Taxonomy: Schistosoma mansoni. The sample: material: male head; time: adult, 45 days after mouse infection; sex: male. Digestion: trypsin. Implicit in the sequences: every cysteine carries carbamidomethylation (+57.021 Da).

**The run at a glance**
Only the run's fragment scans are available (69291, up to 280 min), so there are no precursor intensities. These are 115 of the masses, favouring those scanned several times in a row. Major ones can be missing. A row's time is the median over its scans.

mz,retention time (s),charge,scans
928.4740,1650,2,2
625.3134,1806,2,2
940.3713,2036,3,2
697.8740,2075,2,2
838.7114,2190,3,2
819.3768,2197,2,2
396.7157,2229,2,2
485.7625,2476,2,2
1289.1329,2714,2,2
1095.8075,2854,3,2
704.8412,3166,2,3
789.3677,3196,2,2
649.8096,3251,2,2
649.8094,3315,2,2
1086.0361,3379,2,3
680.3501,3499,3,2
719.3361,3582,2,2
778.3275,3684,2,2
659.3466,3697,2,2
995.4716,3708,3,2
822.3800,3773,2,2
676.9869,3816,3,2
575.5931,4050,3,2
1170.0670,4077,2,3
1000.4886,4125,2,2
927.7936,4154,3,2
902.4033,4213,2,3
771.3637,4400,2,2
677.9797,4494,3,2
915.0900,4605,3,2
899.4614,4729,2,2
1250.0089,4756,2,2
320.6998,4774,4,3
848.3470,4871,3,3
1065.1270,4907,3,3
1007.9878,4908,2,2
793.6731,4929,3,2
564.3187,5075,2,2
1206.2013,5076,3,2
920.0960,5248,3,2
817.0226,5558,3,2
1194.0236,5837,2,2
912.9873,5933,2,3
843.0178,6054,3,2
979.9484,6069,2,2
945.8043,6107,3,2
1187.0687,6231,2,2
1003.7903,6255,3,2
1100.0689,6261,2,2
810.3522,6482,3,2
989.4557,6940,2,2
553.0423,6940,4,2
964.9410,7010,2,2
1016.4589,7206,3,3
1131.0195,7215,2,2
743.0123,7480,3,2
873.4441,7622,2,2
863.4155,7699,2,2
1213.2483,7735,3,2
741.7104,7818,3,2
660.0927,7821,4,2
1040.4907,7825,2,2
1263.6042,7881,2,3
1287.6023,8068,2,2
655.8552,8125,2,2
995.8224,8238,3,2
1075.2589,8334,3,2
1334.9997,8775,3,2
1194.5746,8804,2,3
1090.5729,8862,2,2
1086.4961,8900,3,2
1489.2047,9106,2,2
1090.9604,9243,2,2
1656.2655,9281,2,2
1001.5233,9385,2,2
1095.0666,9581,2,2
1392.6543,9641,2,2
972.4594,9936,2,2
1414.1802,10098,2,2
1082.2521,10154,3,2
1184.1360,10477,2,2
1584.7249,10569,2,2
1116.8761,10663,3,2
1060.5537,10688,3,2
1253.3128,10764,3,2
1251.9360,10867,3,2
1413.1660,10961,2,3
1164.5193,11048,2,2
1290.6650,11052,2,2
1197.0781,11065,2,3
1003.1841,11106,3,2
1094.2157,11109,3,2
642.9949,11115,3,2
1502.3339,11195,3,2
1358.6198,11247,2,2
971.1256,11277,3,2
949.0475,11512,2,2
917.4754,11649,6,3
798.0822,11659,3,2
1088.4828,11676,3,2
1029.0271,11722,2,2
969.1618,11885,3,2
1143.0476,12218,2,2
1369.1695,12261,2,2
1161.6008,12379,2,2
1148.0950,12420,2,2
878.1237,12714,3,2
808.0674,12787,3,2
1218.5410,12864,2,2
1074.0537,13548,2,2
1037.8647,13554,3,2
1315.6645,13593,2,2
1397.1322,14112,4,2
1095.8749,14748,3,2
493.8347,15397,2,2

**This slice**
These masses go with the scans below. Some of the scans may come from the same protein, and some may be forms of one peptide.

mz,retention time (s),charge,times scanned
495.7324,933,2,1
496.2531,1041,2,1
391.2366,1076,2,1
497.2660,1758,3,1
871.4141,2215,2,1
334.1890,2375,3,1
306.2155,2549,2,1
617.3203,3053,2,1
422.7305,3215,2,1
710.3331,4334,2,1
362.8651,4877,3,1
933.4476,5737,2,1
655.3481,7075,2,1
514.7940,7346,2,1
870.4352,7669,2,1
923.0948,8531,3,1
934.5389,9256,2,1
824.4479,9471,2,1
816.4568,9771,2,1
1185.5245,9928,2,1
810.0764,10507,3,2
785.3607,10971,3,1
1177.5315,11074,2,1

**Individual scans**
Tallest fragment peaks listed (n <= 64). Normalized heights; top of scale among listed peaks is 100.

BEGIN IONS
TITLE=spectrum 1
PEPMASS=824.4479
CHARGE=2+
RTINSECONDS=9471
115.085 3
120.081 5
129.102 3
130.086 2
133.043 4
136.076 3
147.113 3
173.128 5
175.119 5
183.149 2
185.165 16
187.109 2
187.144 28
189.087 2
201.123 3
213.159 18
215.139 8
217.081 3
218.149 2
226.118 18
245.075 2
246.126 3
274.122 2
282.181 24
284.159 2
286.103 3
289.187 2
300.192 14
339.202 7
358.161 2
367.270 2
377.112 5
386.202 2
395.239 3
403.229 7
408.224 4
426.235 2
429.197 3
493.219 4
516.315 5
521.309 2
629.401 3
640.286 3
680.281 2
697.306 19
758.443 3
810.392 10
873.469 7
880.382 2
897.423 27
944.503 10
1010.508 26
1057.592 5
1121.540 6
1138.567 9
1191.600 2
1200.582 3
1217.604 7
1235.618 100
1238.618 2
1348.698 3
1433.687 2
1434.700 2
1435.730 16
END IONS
Peak assignments: 120.081 = immonium F, 133.043 = immonium C(cam), 173.128 = int(SL-CO), 175.119 = y1, 185.165 = a2, 187.109 = int(VS), 201.123 = int(SL), 213.159 = b2, 226.118 = int(PQ), 282.181 = b3-H2O, 300.192 = b3, 339.202 = int(LPQ), 426.235 = int(SLPQ), 493.219 = y4, 640.286 = y5, 680.281 = y6-NH3, 697.306 = y6, 810.392 = y7, 897.423 = y8, 1010.508 = y9, 1121.540 = y10-NH3, 1138.567 = y10, 1217.604 = y11-H2O, 1235.618 = y11, 1348.698 = y12, 1435.730 = y13
Match: LVSLPQLSLGFGCTR, 99%
From: Peptidase_M16 domain-containing protein (A0A5K4FD16)
Apparently also in the isolation window: TISECLADELLNAAK, charge 2, m/z 824.41; its peaks: 147.113 = y1, 215.139 = b2, 218.149 = y2, 289.187 = y3, 403.229 = y4, 516.315 = y5, 629.401 = y6, 758.443 = y7, 873.469 = y8, 944.503 = y9, 1057.592 = y10, 1433.687 = y13

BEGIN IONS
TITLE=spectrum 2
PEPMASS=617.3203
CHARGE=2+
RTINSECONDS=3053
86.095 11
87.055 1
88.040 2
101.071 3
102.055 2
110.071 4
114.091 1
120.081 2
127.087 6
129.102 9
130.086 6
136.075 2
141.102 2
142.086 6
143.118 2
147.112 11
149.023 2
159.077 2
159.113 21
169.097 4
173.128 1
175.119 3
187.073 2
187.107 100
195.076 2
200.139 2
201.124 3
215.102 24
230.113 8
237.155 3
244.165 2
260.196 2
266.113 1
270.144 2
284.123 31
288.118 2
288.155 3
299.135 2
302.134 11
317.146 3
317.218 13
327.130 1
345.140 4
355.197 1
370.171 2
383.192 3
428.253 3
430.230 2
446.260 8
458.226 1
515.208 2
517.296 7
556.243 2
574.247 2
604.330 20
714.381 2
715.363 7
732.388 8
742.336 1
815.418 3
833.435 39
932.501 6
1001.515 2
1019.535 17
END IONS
Peak assignments: 86.095 = immonium L/I, 88.040 = a1, 101.071 = immonium Q, 102.055 = immonium E, 129.102 = y1-H2O, 130.086 = y1-NH3, 147.112 = y1, 159.077 = int(SA), 173.128 = int(VT-CO), 187.107 = a2, 201.124 = int(VT), 215.102 = b2, 230.113 = int(TQ), 260.196 = y2, 270.144 = int(SVT-H2O), 284.123 = b3-H2O, 288.118 = int(SAE), 288.155 = int(SVT), 299.135 = int(TQS-H2O), 302.134 = b3, 317.146 = int(TQS), 317.218 = y3, 345.140 = int(SAEG), 383.192 = b4-H2O, 428.253 = y4-H2O, 446.260 = y4, 517.296 = y5, 604.330 = y6, 714.381 = y7-H2O, 715.363 = y7-NH3, 732.388 = y7, 815.418 = y8-H2O, 833.435 = y8, 932.501 = y9, 1019.535 = y10
Match: DVSVTQSAEGIK, 99%
From: Peptidase_M16 domain-containing protein (A0A5K4FD16)

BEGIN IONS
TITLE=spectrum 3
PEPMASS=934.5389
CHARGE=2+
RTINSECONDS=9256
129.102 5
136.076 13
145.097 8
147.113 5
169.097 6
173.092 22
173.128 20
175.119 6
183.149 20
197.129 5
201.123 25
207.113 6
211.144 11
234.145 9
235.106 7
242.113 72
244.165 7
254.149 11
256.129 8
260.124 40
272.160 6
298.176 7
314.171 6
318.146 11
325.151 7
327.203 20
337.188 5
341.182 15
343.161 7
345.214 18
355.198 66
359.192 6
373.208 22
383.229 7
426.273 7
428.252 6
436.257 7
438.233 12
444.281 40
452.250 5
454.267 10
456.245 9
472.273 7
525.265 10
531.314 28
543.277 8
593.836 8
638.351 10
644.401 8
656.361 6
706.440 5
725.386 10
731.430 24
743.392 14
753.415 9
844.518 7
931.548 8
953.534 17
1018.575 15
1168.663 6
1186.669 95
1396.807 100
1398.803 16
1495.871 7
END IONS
Peak assignments: 129.102 = y1-H2O, 145.097 = a2, 147.113 = y1, 169.097 = int(PA), 173.092 = b2, 173.128 = int(SI-CO), 183.149 = int(PI-CO), 197.129 = int(VP), 201.123 = int(SI), 211.144 = int(PI), 234.145 = y2, 242.113 = b3-H2O, 254.149 = int(ASI-H2O), 256.129 = int(PAS), 260.124 = b3, 272.160 = int(ASI), 298.176 = int(LSP), 343.161 = int(PASS), 345.214 = a4, 355.198 = b4-H2O, 359.192 = int(ASSL), 373.208 = b4, 426.273 = y4-H2O, 444.281 = y4, 454.267 = b5-H2O, 456.245 = int(PASSL), 472.273 = b5, 531.314 = y5, 543.277 = int(PASSLS), 593.836 = y12^2, 644.401 = y6, 731.430 = y7, 844.518 = y8, 931.548 = y9, 1018.575 = y10, 1168.663 = y12-H2O, 1186.669 = y12, 1396.807 = y14, 1495.871 = y15
Match: TASIVPIPASSLSLSPLSK, 99%
From: Ac45-VOA1_TM domain-containing protein (A0A5K4F373)

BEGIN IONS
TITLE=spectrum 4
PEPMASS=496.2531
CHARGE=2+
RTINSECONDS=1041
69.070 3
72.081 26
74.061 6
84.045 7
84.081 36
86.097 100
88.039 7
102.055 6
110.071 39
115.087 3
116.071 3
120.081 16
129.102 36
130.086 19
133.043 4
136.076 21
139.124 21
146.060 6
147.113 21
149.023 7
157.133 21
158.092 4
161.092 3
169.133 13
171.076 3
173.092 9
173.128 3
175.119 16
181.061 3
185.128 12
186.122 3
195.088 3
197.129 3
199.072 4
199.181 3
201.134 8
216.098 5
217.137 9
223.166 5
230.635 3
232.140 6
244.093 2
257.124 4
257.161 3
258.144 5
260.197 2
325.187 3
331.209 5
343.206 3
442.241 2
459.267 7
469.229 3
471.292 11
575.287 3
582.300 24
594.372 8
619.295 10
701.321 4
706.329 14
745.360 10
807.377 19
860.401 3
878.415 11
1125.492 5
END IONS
Peak assignments: 72.081 = immonium V, 74.061 = immonium T, 84.045 = immonium Q-NH3, 86.097 = immonium L/I, 133.043 = immonium C(cam), 157.133 = a2, 158.092 = y1-NH3, 175.119 = y1, 185.128 = b2, 232.140 = y2, 331.209 = y3, 442.241 = y4-NH3, 459.267 = y4, 619.295 = y5, 706.329 = y6, 807.377 = y7, 860.401 = y8-H2O, 878.415 = y8
Match: IATSCQVGR, 99%
From: Peptidase_M16 domain-containing protein (A0A5K4FD16)

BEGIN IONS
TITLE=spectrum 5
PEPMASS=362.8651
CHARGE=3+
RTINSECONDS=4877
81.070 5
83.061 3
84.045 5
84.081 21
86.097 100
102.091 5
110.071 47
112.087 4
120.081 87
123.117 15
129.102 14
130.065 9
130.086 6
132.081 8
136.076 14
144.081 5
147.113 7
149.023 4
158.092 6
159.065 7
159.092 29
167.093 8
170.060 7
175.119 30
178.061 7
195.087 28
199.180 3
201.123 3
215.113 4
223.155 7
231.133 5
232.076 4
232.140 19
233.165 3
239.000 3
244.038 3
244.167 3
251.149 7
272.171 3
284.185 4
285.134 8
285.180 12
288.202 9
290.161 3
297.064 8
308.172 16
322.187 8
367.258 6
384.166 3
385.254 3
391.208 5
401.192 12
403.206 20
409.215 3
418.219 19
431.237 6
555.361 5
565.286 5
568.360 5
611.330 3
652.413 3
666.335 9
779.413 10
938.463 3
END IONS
Peak assignments: 86.097 = immonium L/I, 110.071 = immonium H, 112.087 = immonium R-NH3, 120.081 = immonium F, 158.092 = y1-NH3, 159.092 = immonium W, 167.093 = int(GH-CO), 175.119 = y1, 195.087 = int(GH), 215.113 = y2-NH3, 223.155 = int(HL-CO), 232.140 = y2, 251.149 = int(HL), 290.161 = b3-H2O, 308.172 = b3, 401.192 = y3-NH3, 418.219 = y3, 565.286 = y4, 666.335 = y5, 779.413 = y6
Match: IGHLTFWGR, 99%
From: Transmembrane protein 186 (A0A3Q0KGG9)

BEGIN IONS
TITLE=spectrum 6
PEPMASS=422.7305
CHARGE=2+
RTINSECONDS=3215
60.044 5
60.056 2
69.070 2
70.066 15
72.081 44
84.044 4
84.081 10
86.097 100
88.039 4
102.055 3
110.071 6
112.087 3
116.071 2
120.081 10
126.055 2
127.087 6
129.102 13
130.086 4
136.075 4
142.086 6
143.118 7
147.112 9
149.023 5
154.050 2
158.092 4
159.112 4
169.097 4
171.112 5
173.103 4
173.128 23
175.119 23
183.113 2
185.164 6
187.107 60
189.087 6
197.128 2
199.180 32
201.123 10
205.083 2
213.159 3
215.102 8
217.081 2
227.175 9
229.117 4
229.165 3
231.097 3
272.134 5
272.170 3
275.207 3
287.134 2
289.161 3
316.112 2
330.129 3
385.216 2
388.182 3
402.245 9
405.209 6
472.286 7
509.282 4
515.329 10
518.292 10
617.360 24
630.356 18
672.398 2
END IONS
Peak assignments: 72.081 = immonium V, 86.097 = immonium L/I, 88.039 = a1, 112.087 = immonium R-NH3, 158.092 = y1-NH3, 175.119 = y1, 187.107 = a2, 199.180 = int(IL-CO), 201.123 = int(DI-CO), 215.102 = b2, 227.175 = int(IL), 229.117 = int(DI), 272.134 = y2-NH3, 289.161 = y2, 330.129 = b3, 385.216 = y3-NH3, 402.245 = y3, 515.329 = y4, 630.356 = y5
Match: DVDILNR, 98%
From: Peptidase_M16 domain-containing protein (A0A5K4FD16)

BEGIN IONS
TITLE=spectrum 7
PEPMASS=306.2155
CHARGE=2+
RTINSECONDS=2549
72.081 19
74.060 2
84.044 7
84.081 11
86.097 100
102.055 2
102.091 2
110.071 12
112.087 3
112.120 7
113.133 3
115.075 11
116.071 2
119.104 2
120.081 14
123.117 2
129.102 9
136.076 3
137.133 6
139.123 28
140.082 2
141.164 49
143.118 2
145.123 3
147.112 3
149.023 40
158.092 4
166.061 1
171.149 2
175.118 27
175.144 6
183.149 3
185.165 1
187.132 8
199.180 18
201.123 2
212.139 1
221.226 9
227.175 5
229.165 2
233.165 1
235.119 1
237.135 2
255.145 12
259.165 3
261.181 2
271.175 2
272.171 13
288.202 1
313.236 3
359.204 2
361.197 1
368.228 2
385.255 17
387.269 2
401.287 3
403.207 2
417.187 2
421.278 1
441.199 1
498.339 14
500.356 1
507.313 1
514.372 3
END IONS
Peak assignments: none made
Match: unknown

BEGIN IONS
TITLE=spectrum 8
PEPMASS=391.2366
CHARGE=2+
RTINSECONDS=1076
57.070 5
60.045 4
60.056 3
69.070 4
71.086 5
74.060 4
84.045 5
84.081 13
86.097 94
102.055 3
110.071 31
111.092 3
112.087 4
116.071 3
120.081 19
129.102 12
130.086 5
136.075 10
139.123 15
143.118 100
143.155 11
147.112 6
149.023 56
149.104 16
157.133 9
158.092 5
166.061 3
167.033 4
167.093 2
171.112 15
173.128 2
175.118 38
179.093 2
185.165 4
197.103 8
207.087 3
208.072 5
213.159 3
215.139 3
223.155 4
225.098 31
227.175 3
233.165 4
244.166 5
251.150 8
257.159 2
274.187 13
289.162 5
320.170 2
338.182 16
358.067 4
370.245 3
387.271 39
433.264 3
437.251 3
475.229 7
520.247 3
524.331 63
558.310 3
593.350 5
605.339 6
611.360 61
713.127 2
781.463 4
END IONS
Peak assignments: 60.045 = immonium S, 86.097 = immonium L/I, 110.071 = immonium H, 112.087 = immonium R-NH3, 143.118 = a2, 158.092 = y1-NH3, 171.112 = b2, 175.118 = y1, 185.165 = int(LV-CO), 197.103 = int(SH-CO), 207.087 = int(SH-H2O), 213.159 = int(LV), 223.155 = int(HL-CO), 225.098 = int(SH), 251.150 = int(HL), 257.159 = y2-NH3, 274.187 = y2, 320.170 = int(ISH-H2O), 338.182 = int(ISH), 370.245 = y3-NH3, 387.271 = y3, 437.251 = int(SHLV), 524.331 = y4, 593.350 = y5-H2O, 611.360 = y5, 781.463 = prec
Match: GISHLVR, 99%
From: Peptidase_M16 domain-containing protein (A0A5K4FD16)

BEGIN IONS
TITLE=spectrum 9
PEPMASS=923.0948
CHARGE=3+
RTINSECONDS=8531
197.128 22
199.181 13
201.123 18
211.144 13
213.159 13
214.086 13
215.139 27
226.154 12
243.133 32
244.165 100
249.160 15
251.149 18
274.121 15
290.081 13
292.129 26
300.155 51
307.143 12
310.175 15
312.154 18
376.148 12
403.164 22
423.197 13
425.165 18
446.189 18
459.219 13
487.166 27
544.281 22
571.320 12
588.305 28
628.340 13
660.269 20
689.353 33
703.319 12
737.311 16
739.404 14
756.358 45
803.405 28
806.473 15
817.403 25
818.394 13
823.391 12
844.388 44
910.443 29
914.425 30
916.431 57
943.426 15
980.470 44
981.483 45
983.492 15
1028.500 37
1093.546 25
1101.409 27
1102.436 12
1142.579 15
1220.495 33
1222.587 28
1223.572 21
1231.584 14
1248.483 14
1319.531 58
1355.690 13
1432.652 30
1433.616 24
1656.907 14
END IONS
Peak assignments: 226.154 = y2-H2O, 244.165 = y2, 292.129 = int(SGF), 446.189 = int(TTQD), 459.219 = int(QTTQ), 588.305 = y5, 660.269 = b14^2, 689.353 = y6, 817.403 = y7, 980.470 = y8, 1093.546 = y9, 1101.409 = b12, 1220.495 = a13, 1222.587 = y10, 1248.483 = b13, 1319.531 = b14
Match: GCGLCHGSAGSGFALLEIYQTTQDPK, 90%
From: LanC-like protein 3 (A0A5K4F8M4)

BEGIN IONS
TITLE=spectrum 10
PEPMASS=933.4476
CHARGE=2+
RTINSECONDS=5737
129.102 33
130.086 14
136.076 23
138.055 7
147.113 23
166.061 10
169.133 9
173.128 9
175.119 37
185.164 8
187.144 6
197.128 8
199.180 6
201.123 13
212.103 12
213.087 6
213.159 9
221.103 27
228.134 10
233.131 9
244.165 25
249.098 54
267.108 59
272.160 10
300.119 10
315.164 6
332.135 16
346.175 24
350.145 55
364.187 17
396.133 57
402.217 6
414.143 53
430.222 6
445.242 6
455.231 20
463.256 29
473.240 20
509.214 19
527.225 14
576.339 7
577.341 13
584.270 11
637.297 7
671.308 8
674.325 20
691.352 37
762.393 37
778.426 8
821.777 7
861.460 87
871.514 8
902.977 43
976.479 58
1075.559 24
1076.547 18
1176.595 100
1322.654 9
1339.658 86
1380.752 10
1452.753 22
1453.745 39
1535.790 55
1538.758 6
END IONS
Peak assignments: 136.076 = immonium Y, 173.128 = int(TV-CO), 175.119 = y1, 201.123 = int(TV), 212.103 = int(PN), 249.098 = b2-H2O, 267.108 = b2, 346.175 = int(YTV-H2O), 350.145 = b3-CH4SO, 364.187 = int(YTV), 396.133 = b3-H2O, 414.143 = b3, 509.214 = b4-H2O, 527.225 = b4, 674.325 = y6-NH3, 691.352 = y6, 762.393 = y7, 861.460 = y8, 976.479 = y9, 1075.559 = y10, 1176.595 = y11, 1322.654 = y12-NH3, 1339.658 = y12, 1452.753 = y13, 1453.745 = y13+i, 1535.790 = y14-CH4SO
Match: EHM[+15.9949]IYTVDVAPNFASR, 99%
From: Peptidase_M16 domain-containing protein (A0A5K4FD16)

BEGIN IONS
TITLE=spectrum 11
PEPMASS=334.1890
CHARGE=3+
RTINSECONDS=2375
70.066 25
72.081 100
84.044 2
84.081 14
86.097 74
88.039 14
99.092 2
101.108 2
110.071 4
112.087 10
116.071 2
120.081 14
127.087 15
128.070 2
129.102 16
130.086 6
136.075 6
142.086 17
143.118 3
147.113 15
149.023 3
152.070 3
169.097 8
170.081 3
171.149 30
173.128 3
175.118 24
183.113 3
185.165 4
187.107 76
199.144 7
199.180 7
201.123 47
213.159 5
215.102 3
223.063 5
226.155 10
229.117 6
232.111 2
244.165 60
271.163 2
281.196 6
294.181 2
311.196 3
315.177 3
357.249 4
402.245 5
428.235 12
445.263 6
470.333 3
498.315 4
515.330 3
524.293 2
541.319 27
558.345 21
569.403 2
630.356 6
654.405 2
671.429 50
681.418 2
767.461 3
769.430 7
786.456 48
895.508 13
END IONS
Relative to scan 6, the neutral mass is about 156.10 Da heavier. Recurring here: that scan's b2 and y1. Moved by the same mass: that scan's y2 to 445.263 (y3 here), y3 to 558.345 (y4 here), y4 to 671.429 (y5 here), y5 to 786.456 (y6 here).
Peak assignments: 72.081 = immonium V, 86.097 = immonium L/I, 88.039 = a1, 112.087 = immonium R-NH3, 175.118 = y1, 187.107 = a2, 201.123 = int(DI-CO), 215.102 = b2, 229.117 = int(DI), 271.163 = y4-NH3^2, 428.235 = y3-NH3, 445.263 = y3, 541.319 = y4-NH3, 558.345 = y4, 654.405 = y5-NH3, 671.429 = y5, 769.430 = y6-NH3, 786.456 = y6
Match: DVDILNRR, 90%
From: Peptidase_M16 domain-containing protein (A0A5K4FD16)

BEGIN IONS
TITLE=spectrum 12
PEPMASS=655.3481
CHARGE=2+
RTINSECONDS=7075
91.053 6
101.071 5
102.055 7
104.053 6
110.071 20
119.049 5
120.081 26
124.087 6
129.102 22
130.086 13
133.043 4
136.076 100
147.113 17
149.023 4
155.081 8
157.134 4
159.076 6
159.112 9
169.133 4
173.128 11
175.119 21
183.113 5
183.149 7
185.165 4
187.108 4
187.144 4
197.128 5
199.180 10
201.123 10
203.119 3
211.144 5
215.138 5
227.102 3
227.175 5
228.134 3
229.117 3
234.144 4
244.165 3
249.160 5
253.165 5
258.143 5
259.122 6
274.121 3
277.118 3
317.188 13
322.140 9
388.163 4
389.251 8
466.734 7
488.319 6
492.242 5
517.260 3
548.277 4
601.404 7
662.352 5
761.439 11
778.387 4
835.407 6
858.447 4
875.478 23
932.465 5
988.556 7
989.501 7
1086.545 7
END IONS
Peak assignments: 133.043 = immonium C(cam), 136.076 = immonium Y, 159.076 = b2, 175.119 = y1, 322.140 = b3, 388.163 = int(LNC), 389.251 = y3, 488.319 = y4, 601.404 = y5, 761.439 = y6, 858.447 = y7-NH3, 875.478 = y7, 988.556 = y8
Match: TGYLNCLVTLR, 99%
From: LanC-like protein 3 (A0A5K4F8M4)

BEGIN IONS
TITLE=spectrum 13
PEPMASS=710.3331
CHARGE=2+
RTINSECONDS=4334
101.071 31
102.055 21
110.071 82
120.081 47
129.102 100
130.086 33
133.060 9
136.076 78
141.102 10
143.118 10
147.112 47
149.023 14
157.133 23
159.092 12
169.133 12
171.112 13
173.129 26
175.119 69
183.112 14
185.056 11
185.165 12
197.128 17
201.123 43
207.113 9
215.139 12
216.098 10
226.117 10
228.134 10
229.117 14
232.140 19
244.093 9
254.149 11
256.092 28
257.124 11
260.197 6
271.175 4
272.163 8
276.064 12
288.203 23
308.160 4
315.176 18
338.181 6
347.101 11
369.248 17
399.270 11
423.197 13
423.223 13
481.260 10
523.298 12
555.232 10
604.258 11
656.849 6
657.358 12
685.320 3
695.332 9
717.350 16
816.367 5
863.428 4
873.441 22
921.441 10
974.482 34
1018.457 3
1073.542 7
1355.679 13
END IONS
Peak assignments: 102.055 = immonium E, 175.119 = y1, 232.140 = y2, 276.064 = b2, 347.101 = b3, 717.350 = y7, 873.441 = y9, 974.482 = y10
Match: DCAVTGVIGAEDGR, 99%
From: Protein quiver (A0A3Q0KPA1)

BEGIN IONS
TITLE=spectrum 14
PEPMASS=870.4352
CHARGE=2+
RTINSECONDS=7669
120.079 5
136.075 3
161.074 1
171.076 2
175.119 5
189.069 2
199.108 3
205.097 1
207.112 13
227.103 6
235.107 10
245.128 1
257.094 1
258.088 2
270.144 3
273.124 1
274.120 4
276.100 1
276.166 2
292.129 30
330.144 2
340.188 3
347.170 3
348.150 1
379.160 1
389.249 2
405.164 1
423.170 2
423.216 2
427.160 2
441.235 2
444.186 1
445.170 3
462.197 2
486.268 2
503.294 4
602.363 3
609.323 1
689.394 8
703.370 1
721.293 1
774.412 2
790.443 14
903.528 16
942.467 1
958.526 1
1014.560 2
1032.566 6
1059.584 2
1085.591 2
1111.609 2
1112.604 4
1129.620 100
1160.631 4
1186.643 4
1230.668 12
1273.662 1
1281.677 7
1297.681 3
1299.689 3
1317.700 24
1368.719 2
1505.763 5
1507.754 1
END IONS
Peak assignments: 120.079 = immonium F, 161.074 = int(GM-CO), 175.119 = y1, 189.069 = int(GM), 199.108 = int(TP), 205.097 = int(FG), 207.112 = a2, 227.103 = int(PE), 235.107 = b2, 274.120 = b3-H2O, 276.100 = int(GMS), 276.166 = y2, 292.129 = b3, 340.188 = int(PEL), 389.249 = y3, 423.170 = b4, 441.235 = int(TPEL), 486.268 = y4-NH3, 503.294 = y4, 602.363 = y5, 689.394 = y6, 790.443 = y7, 903.528 = y8, 1014.560 = y9-H2O, 1032.566 = y9, 1111.609 = y10-H2O, 1129.620 = y10, 1230.668 = y11, 1299.689 = y12-H2O, 1317.700 = y12, 1505.763 = y14
Match: SFGMSTPELTSVNLTR, 99%
From: Peptidase_M16 domain-containing protein (A0A5K4FD16)

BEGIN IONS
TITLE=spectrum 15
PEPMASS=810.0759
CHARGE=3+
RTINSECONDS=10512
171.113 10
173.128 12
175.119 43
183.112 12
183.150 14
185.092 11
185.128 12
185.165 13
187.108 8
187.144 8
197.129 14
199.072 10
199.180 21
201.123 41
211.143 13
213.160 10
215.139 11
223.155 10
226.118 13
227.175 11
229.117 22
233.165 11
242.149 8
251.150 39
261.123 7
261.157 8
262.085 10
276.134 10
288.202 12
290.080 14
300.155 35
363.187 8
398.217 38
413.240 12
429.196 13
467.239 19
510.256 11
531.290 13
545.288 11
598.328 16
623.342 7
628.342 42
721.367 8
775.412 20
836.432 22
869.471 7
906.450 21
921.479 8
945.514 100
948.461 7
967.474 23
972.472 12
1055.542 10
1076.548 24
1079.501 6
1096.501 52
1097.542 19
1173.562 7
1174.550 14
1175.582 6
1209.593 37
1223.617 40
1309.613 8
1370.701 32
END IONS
Peak assignments: none made
Match: none found

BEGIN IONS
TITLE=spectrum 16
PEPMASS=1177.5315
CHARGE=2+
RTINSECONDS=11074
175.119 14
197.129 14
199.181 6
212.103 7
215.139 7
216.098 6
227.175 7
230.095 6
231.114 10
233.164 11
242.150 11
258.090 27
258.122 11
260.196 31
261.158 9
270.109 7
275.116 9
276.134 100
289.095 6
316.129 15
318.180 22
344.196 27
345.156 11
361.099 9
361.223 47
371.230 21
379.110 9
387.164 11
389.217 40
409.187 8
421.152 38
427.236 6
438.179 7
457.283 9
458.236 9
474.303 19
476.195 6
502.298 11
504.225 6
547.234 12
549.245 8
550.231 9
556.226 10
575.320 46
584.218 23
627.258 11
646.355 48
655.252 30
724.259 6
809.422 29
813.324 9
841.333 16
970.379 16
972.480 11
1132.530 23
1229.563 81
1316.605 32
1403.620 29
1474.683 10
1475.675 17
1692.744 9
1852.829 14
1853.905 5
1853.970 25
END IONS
Peak assignments: 199.181 = int(LL-CO), 227.175 = int(LL), 230.095 = int(PC-CO), 233.164 = int(FL-CO), 258.090 = int(PC), 258.122 = b3-H2O, 260.196 = y2, 261.158 = int(FL), 276.134 = b3, 316.129 = int(WE), 318.180 = int(GFL), 361.099 = int(CSM-H2O), 361.223 = a4, 371.230 = y3-H2O, 379.110 = int(CSM), 387.164 = int(AWE), 389.217 = b4, 421.152 = int(PCY), 474.303 = a5, 502.298 = b5, 550.231 = int(YAWE), 575.320 = y4, 584.218 = int(PCYY), 646.355 = y5, 655.252 = int(PCYYA), 809.422 = y6, 841.333 = int(PCYYAW), 972.480 = y7, 1132.530 = y8, 1229.563 = y9, 1316.605 = y10, 1403.620 = y11, 1474.683 = y12, 1475.675 = y12+i, 1692.744 = y14
Match: AGFLLCSMASSPCYYAWELK, 99%
From: Peptidase_M16 domain-containing protein (A0A5K4FD16)

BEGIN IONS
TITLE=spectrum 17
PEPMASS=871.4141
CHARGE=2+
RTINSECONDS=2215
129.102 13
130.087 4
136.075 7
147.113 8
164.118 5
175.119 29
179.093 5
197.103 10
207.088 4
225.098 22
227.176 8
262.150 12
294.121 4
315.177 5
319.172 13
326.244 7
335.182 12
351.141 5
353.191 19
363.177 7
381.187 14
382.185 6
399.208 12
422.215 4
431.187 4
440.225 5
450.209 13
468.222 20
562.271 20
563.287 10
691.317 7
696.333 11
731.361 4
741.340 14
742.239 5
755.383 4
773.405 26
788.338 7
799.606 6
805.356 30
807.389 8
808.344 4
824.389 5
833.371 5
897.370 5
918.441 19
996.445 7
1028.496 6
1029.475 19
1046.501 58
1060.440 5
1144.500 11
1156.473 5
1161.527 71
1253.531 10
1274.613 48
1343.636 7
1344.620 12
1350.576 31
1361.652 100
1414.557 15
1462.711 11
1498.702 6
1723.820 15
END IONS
Peak assignments: 129.102 = a2, 136.075 = immonium Y, 175.119 = y1, 197.103 = int(SH-CO), 207.088 = int(SH-H2O), 225.098 = int(SH), 262.150 = y2, 353.191 = a4, 363.177 = b4-H2O, 381.187 = b4, 382.185 = y3-NH3, 399.208 = y3, 440.225 = a5, 450.209 = b5-H2O, 468.222 = b5, 562.271 = y4, 563.287 = b6-H2O, 691.317 = y5, 696.333 = b7, 741.340 = y12-NH3^2, 788.338 = y6-NH3, 805.356 = y6, 824.389 = b8, 918.441 = y7, 1028.496 = y8-H2O, 1029.475 = y8-NH3, 1046.501 = y8, 1144.500 = y9-NH3, 1161.527 = y9, 1274.613 = y10, 1344.620 = y11-NH3, 1361.652 = y11, 1498.702 = y12
Match: VGSHSIDQINEYHSR, 99%
From: Peptidase_M16 domain-containing protein (A0A5K4FD16)

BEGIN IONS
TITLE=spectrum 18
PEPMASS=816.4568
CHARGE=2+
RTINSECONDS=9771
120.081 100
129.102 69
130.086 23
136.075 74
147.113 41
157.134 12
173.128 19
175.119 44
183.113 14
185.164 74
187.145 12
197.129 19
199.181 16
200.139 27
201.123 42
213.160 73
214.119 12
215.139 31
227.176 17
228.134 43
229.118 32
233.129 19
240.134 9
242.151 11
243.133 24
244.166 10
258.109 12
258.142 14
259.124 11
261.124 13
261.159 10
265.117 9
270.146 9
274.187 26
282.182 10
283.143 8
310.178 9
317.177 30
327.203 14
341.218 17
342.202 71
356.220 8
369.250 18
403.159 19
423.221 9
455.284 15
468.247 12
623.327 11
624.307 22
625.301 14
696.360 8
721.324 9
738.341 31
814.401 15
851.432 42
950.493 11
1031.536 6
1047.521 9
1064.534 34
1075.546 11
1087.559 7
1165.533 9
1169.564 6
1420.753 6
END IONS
Peak assignments: 120.081 = immonium F, 129.102 = y1-H2O, 130.086 = y1-NH3, 147.113 = y1, 185.164 = a2, 199.181 = int(LL-CO), 200.139 = int(LN-CO), 201.123 = int(VE-CO), 213.160 = b2, 214.119 = int(NV), 215.139 = int(EL-CO), 227.176 = int(LL), 228.134 = int(LN), 229.118 = int(VE), 243.133 = int(EL), 258.142 = y2-H2O, 327.203 = int(LNV), 341.218 = int(LLN), 342.202 = b3, 356.220 = int(ELL), 423.221 = y3, 455.284 = b4, 738.341 = y6, 851.432 = y7, 950.493 = y8, 1064.534 = y9
Match: IVELLNVLNSNFEK, 99%
From: LanC-like protein 3 (A0A5K4F8M4)

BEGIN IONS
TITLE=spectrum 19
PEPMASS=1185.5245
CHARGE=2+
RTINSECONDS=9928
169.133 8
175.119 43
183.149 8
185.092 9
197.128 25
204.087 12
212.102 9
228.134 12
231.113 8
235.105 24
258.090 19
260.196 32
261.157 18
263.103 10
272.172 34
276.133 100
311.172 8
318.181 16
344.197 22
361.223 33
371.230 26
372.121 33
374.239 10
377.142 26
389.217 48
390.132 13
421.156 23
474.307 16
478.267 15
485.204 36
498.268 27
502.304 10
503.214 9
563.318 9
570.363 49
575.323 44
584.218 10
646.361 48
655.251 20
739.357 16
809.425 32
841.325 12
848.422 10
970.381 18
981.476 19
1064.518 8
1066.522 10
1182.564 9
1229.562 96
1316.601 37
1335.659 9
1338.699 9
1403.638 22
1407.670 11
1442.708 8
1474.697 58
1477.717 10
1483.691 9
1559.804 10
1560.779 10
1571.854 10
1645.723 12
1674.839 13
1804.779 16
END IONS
Compared with scan 16, the neutral mass is about 15.99 Da heavier. Shared peaks include that scan's b5, y2, y4, y5, y6, y9, y10 and y11.
Peak assignments: 260.196 = y2, 276.133 = b3, 318.181 = int(GFL), 361.223 = a4, 371.230 = y3-H2O, 389.217 = b4, 421.156 = int(PCY), 474.307 = a5, 502.304 = b5, 575.323 = y4, 584.218 = int(PCYY), 646.361 = y5, 809.425 = y6, 1229.562 = y9, 1316.601 = y10, 1403.638 = y11, 1804.779 = y15-CH4SO
Match: AGFLLCSM[+15.9949]ASSPCYYAWELK, 90%
From: Peptidase_M16 domain-containing protein (A0A5K4FD16)

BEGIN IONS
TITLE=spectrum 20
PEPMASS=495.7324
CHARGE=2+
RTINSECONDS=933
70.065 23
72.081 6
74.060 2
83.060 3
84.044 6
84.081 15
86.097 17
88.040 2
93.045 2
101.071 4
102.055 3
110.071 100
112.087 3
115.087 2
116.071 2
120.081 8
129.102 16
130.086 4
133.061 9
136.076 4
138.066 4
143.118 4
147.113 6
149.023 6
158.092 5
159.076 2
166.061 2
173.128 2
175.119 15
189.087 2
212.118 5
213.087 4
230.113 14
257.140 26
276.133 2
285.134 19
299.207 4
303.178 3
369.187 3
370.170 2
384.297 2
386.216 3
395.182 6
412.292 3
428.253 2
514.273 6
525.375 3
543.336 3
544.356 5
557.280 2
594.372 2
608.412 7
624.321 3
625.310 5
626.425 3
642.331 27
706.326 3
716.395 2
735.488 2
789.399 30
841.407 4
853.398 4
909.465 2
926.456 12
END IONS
Peak assignments: 84.044 = immonium Q-NH3, 101.071 = immonium Q, 110.071 = immonium H, 112.087 = immonium R-NH3, 120.081 = immonium F, 158.092 = y1-NH3, 175.119 = y1, 257.140 = a2, 285.134 = b2, 303.178 = y3, 386.216 = y4-CH4SO, 395.182 = b3-H2O, 514.273 = y5-CH4SO, 642.331 = y6-CH4SO, 706.326 = y6, 789.399 = y7-CH4SO, 853.398 = y7
Match: HFQQM[+15.9949]GAR, 99%
From: Peptidase_M16 domain-containing protein (A0A5K4FD16)

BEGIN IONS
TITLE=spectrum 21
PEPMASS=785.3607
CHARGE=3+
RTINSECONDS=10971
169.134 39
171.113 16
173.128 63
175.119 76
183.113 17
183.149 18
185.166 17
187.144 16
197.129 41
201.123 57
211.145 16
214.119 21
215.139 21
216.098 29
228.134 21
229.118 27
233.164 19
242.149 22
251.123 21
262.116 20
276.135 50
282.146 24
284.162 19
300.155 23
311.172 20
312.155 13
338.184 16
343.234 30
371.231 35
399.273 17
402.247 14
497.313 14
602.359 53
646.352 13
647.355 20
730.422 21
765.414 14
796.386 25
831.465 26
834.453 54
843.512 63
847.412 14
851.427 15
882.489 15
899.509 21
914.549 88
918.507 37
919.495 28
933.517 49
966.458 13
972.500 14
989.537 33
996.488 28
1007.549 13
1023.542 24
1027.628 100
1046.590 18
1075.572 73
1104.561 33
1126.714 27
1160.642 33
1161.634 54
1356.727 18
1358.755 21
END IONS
The same neutral mass as scan 16, at another charge, but 2 min earlier. The peaks in common include scan 16's b3, y5 and y7.
Peak assignments: 276.135 = b3, 371.231 = y3-H2O, 646.352 = y5, 972.500 = y7
Match: AGFLLCSMASSPCYYAWELK, 60%; or something else, 40%
From: Peptidase_M16 domain-containing protein (A0A5K4FD16), if the peptide is right

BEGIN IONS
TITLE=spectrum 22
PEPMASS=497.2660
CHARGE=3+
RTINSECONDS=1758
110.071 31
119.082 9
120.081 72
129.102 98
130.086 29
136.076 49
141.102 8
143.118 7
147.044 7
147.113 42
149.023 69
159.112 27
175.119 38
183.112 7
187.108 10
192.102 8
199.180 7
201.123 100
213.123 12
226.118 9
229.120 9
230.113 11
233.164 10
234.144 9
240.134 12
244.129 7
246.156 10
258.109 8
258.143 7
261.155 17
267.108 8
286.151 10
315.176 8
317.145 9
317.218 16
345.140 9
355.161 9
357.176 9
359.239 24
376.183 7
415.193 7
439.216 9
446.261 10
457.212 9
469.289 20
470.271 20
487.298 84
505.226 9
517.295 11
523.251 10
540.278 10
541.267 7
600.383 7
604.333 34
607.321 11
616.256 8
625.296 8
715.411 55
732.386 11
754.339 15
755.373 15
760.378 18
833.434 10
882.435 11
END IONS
Against scan 2, the neutral mass is about 256.15 Da heavier. Shared peaks include that scan's y1, y3, y4, y5, y6, y7 and y8.
Peak assignments: 120.081 = b2-H2O^2, 129.102 = y1-H2O, 130.086 = y1-NH3, 147.113 = y1, 159.112 = y3^2, 240.134 = b2-NH3, 258.109 = int(AEG), 317.145 = int(TQS), 317.218 = y3, 345.140 = int(SAEG), 355.161 = b3-NH3, 446.261 = y4, 517.295 = y5, 540.278 = b5-H2O, 541.267 = b5-NH3, 604.333 = y6, 732.386 = y7, 833.434 = y8
Match: QKDVSVTQSAEGIK, 99%
From: Peptidase_M16 domain-containing protein (A0A5K4FD16)
Apparently also in the isolation window: IKEWYEK, charge 2, m/z 498.26; its peaks: 439.216 = y3, 625.296 = y4, 754.339 = y5, 882.435 = y6

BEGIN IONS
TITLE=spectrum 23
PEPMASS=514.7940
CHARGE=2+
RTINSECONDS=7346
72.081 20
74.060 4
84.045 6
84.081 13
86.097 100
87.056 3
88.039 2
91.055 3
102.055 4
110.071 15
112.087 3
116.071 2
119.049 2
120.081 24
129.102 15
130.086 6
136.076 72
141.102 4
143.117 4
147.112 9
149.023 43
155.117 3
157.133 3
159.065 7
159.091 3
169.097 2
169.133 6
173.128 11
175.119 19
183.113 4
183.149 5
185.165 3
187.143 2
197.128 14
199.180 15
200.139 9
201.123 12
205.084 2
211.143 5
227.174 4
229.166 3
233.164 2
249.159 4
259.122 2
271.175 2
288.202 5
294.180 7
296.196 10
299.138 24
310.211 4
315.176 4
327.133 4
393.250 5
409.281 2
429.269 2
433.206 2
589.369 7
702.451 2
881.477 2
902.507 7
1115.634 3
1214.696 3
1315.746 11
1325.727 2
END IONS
Peak assignments: 72.081 = immonium V, 84.081 = immonium K-NH3, 86.097 = immonium L/I, 120.081 = immonium F, 129.102 = y1-H2O, 130.086 = y1-NH3, 136.076 = immonium Y, 147.112 = y1, 169.133 = int(PV-CO), 183.149 = int(LP-CO), 197.128 = int(PV), 211.143 = int(LP), 294.180 = y2, 296.196 = int(PVV), 299.138 = a2, 310.211 = int(LPV), 327.133 = b2, 393.250 = y3, 409.281 = int(LPVV), 589.369 = y5, 702.451 = y6
Match: YYLPVVFK, 99%
From: Equilibrative nucleoside transporter 3 (A0A5K4F1R9)

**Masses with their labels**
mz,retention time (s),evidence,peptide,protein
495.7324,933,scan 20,HFQQM[+15.9949]GAR,Peptidase_M16 domain-containing protein (A0A5K4FD16)
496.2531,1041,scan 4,IATSCQVGR,Peptidase_M16 domain-containing protein (A0A5K4FD16)
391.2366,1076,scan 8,GISHLVR,Peptidase_M16 domain-containing protein (A0A5K4FD16)
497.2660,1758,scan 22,QKDVSVTQSAEGIK,Peptidase_M16 domain-containing protein (A0A5K4FD16)
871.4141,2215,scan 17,VGSHSIDQINEYHSR,Peptidase_M16 domain-containing protein (A0A5K4FD16)
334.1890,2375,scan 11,DVDILNRR,Peptidase_M16 domain-containing protein (A0A5K4FD16)
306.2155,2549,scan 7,not assigned,-
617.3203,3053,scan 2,DVSVTQSAEGIK,Peptidase_M16 domain-containing protein (A0A5K4FD16)
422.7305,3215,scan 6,DVDILNR,Peptidase_M16 domain-containing protein (A0A5K4FD16)
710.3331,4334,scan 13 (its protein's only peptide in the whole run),DCAVTGVIGAEDGR,Protein quiver (A0A3Q0KPA1) (rests on one peptide)
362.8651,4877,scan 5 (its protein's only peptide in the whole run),IGHLTFWGR,Transmembrane protein 186 (A0A3Q0KGG9) (rests on one peptide)
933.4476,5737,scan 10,EHM[+15.9949]IYTVDVAPNFASR,Peptidase_M16 domain-containing protein (A0A5K4FD16)
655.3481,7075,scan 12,TGYLNCLVTLR,LanC-like protein 3 (A0A5K4F8M4)
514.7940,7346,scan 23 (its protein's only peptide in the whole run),YYLPVVFK,Equilibrative nucleoside transporter 3 (A0A5K4F1R9) (rests on one peptide)
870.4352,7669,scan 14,SFGMSTPELTSVNLTR,Peptidase_M16 domain-containing protein (A0A5K4FD16)
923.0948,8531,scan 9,GCGLCHGSAGSGFALLEIYQTTQDPK,LanC-like protein 3 (A0A5K4F8M4)
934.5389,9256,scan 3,TASIVPIPASSLSLSPLSK,Ac45-VOA1_TM domain-containing protein (A0A5K4F373)
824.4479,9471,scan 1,LVSLPQLSLGFGCTR,Peptidase_M16 domain-containing protein (A0A5K4FD16)
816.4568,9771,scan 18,IVELLNVLNSNFEK,LanC-like protein 3 (A0A5K4F8M4)
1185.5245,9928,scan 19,AGFLLCSM[+15.9949]ASSPCYYAWELK,Peptidase_M16 domain-containing protein (A0A5K4FD16)
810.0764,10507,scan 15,not assigned,-
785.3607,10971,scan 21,AGFLLCSMASSPCYYAWELK (uncertain),"Peptidase_M16 domain-containing protein (A0A5K4FD16), if the peptide is right"
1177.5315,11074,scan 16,AGFLLCSMASSPCYYAWELK,Peptidase_M16 domain-containing protein (A0A5K4FD16)

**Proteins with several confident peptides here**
- Scans 1, 2, 4, 6, 8, 10, 11, 14, 16, 17, 19, 20 and 22: 12 peptides of Peptidase_M16 domain-containing protein (A0A5K4FD16). These scans cover residues 20-57, 75-81, 83-106, 114-149, 159-166 and 201-215 of its 465 residues. Scan 21 may belong here too.
- Scans 9, 12 and 18: 3 peptides of LanC-like protein 3 (A0A5K4F8M4). These scans cover residues 34-47, 166-176 and 347-372 of its 429 residues.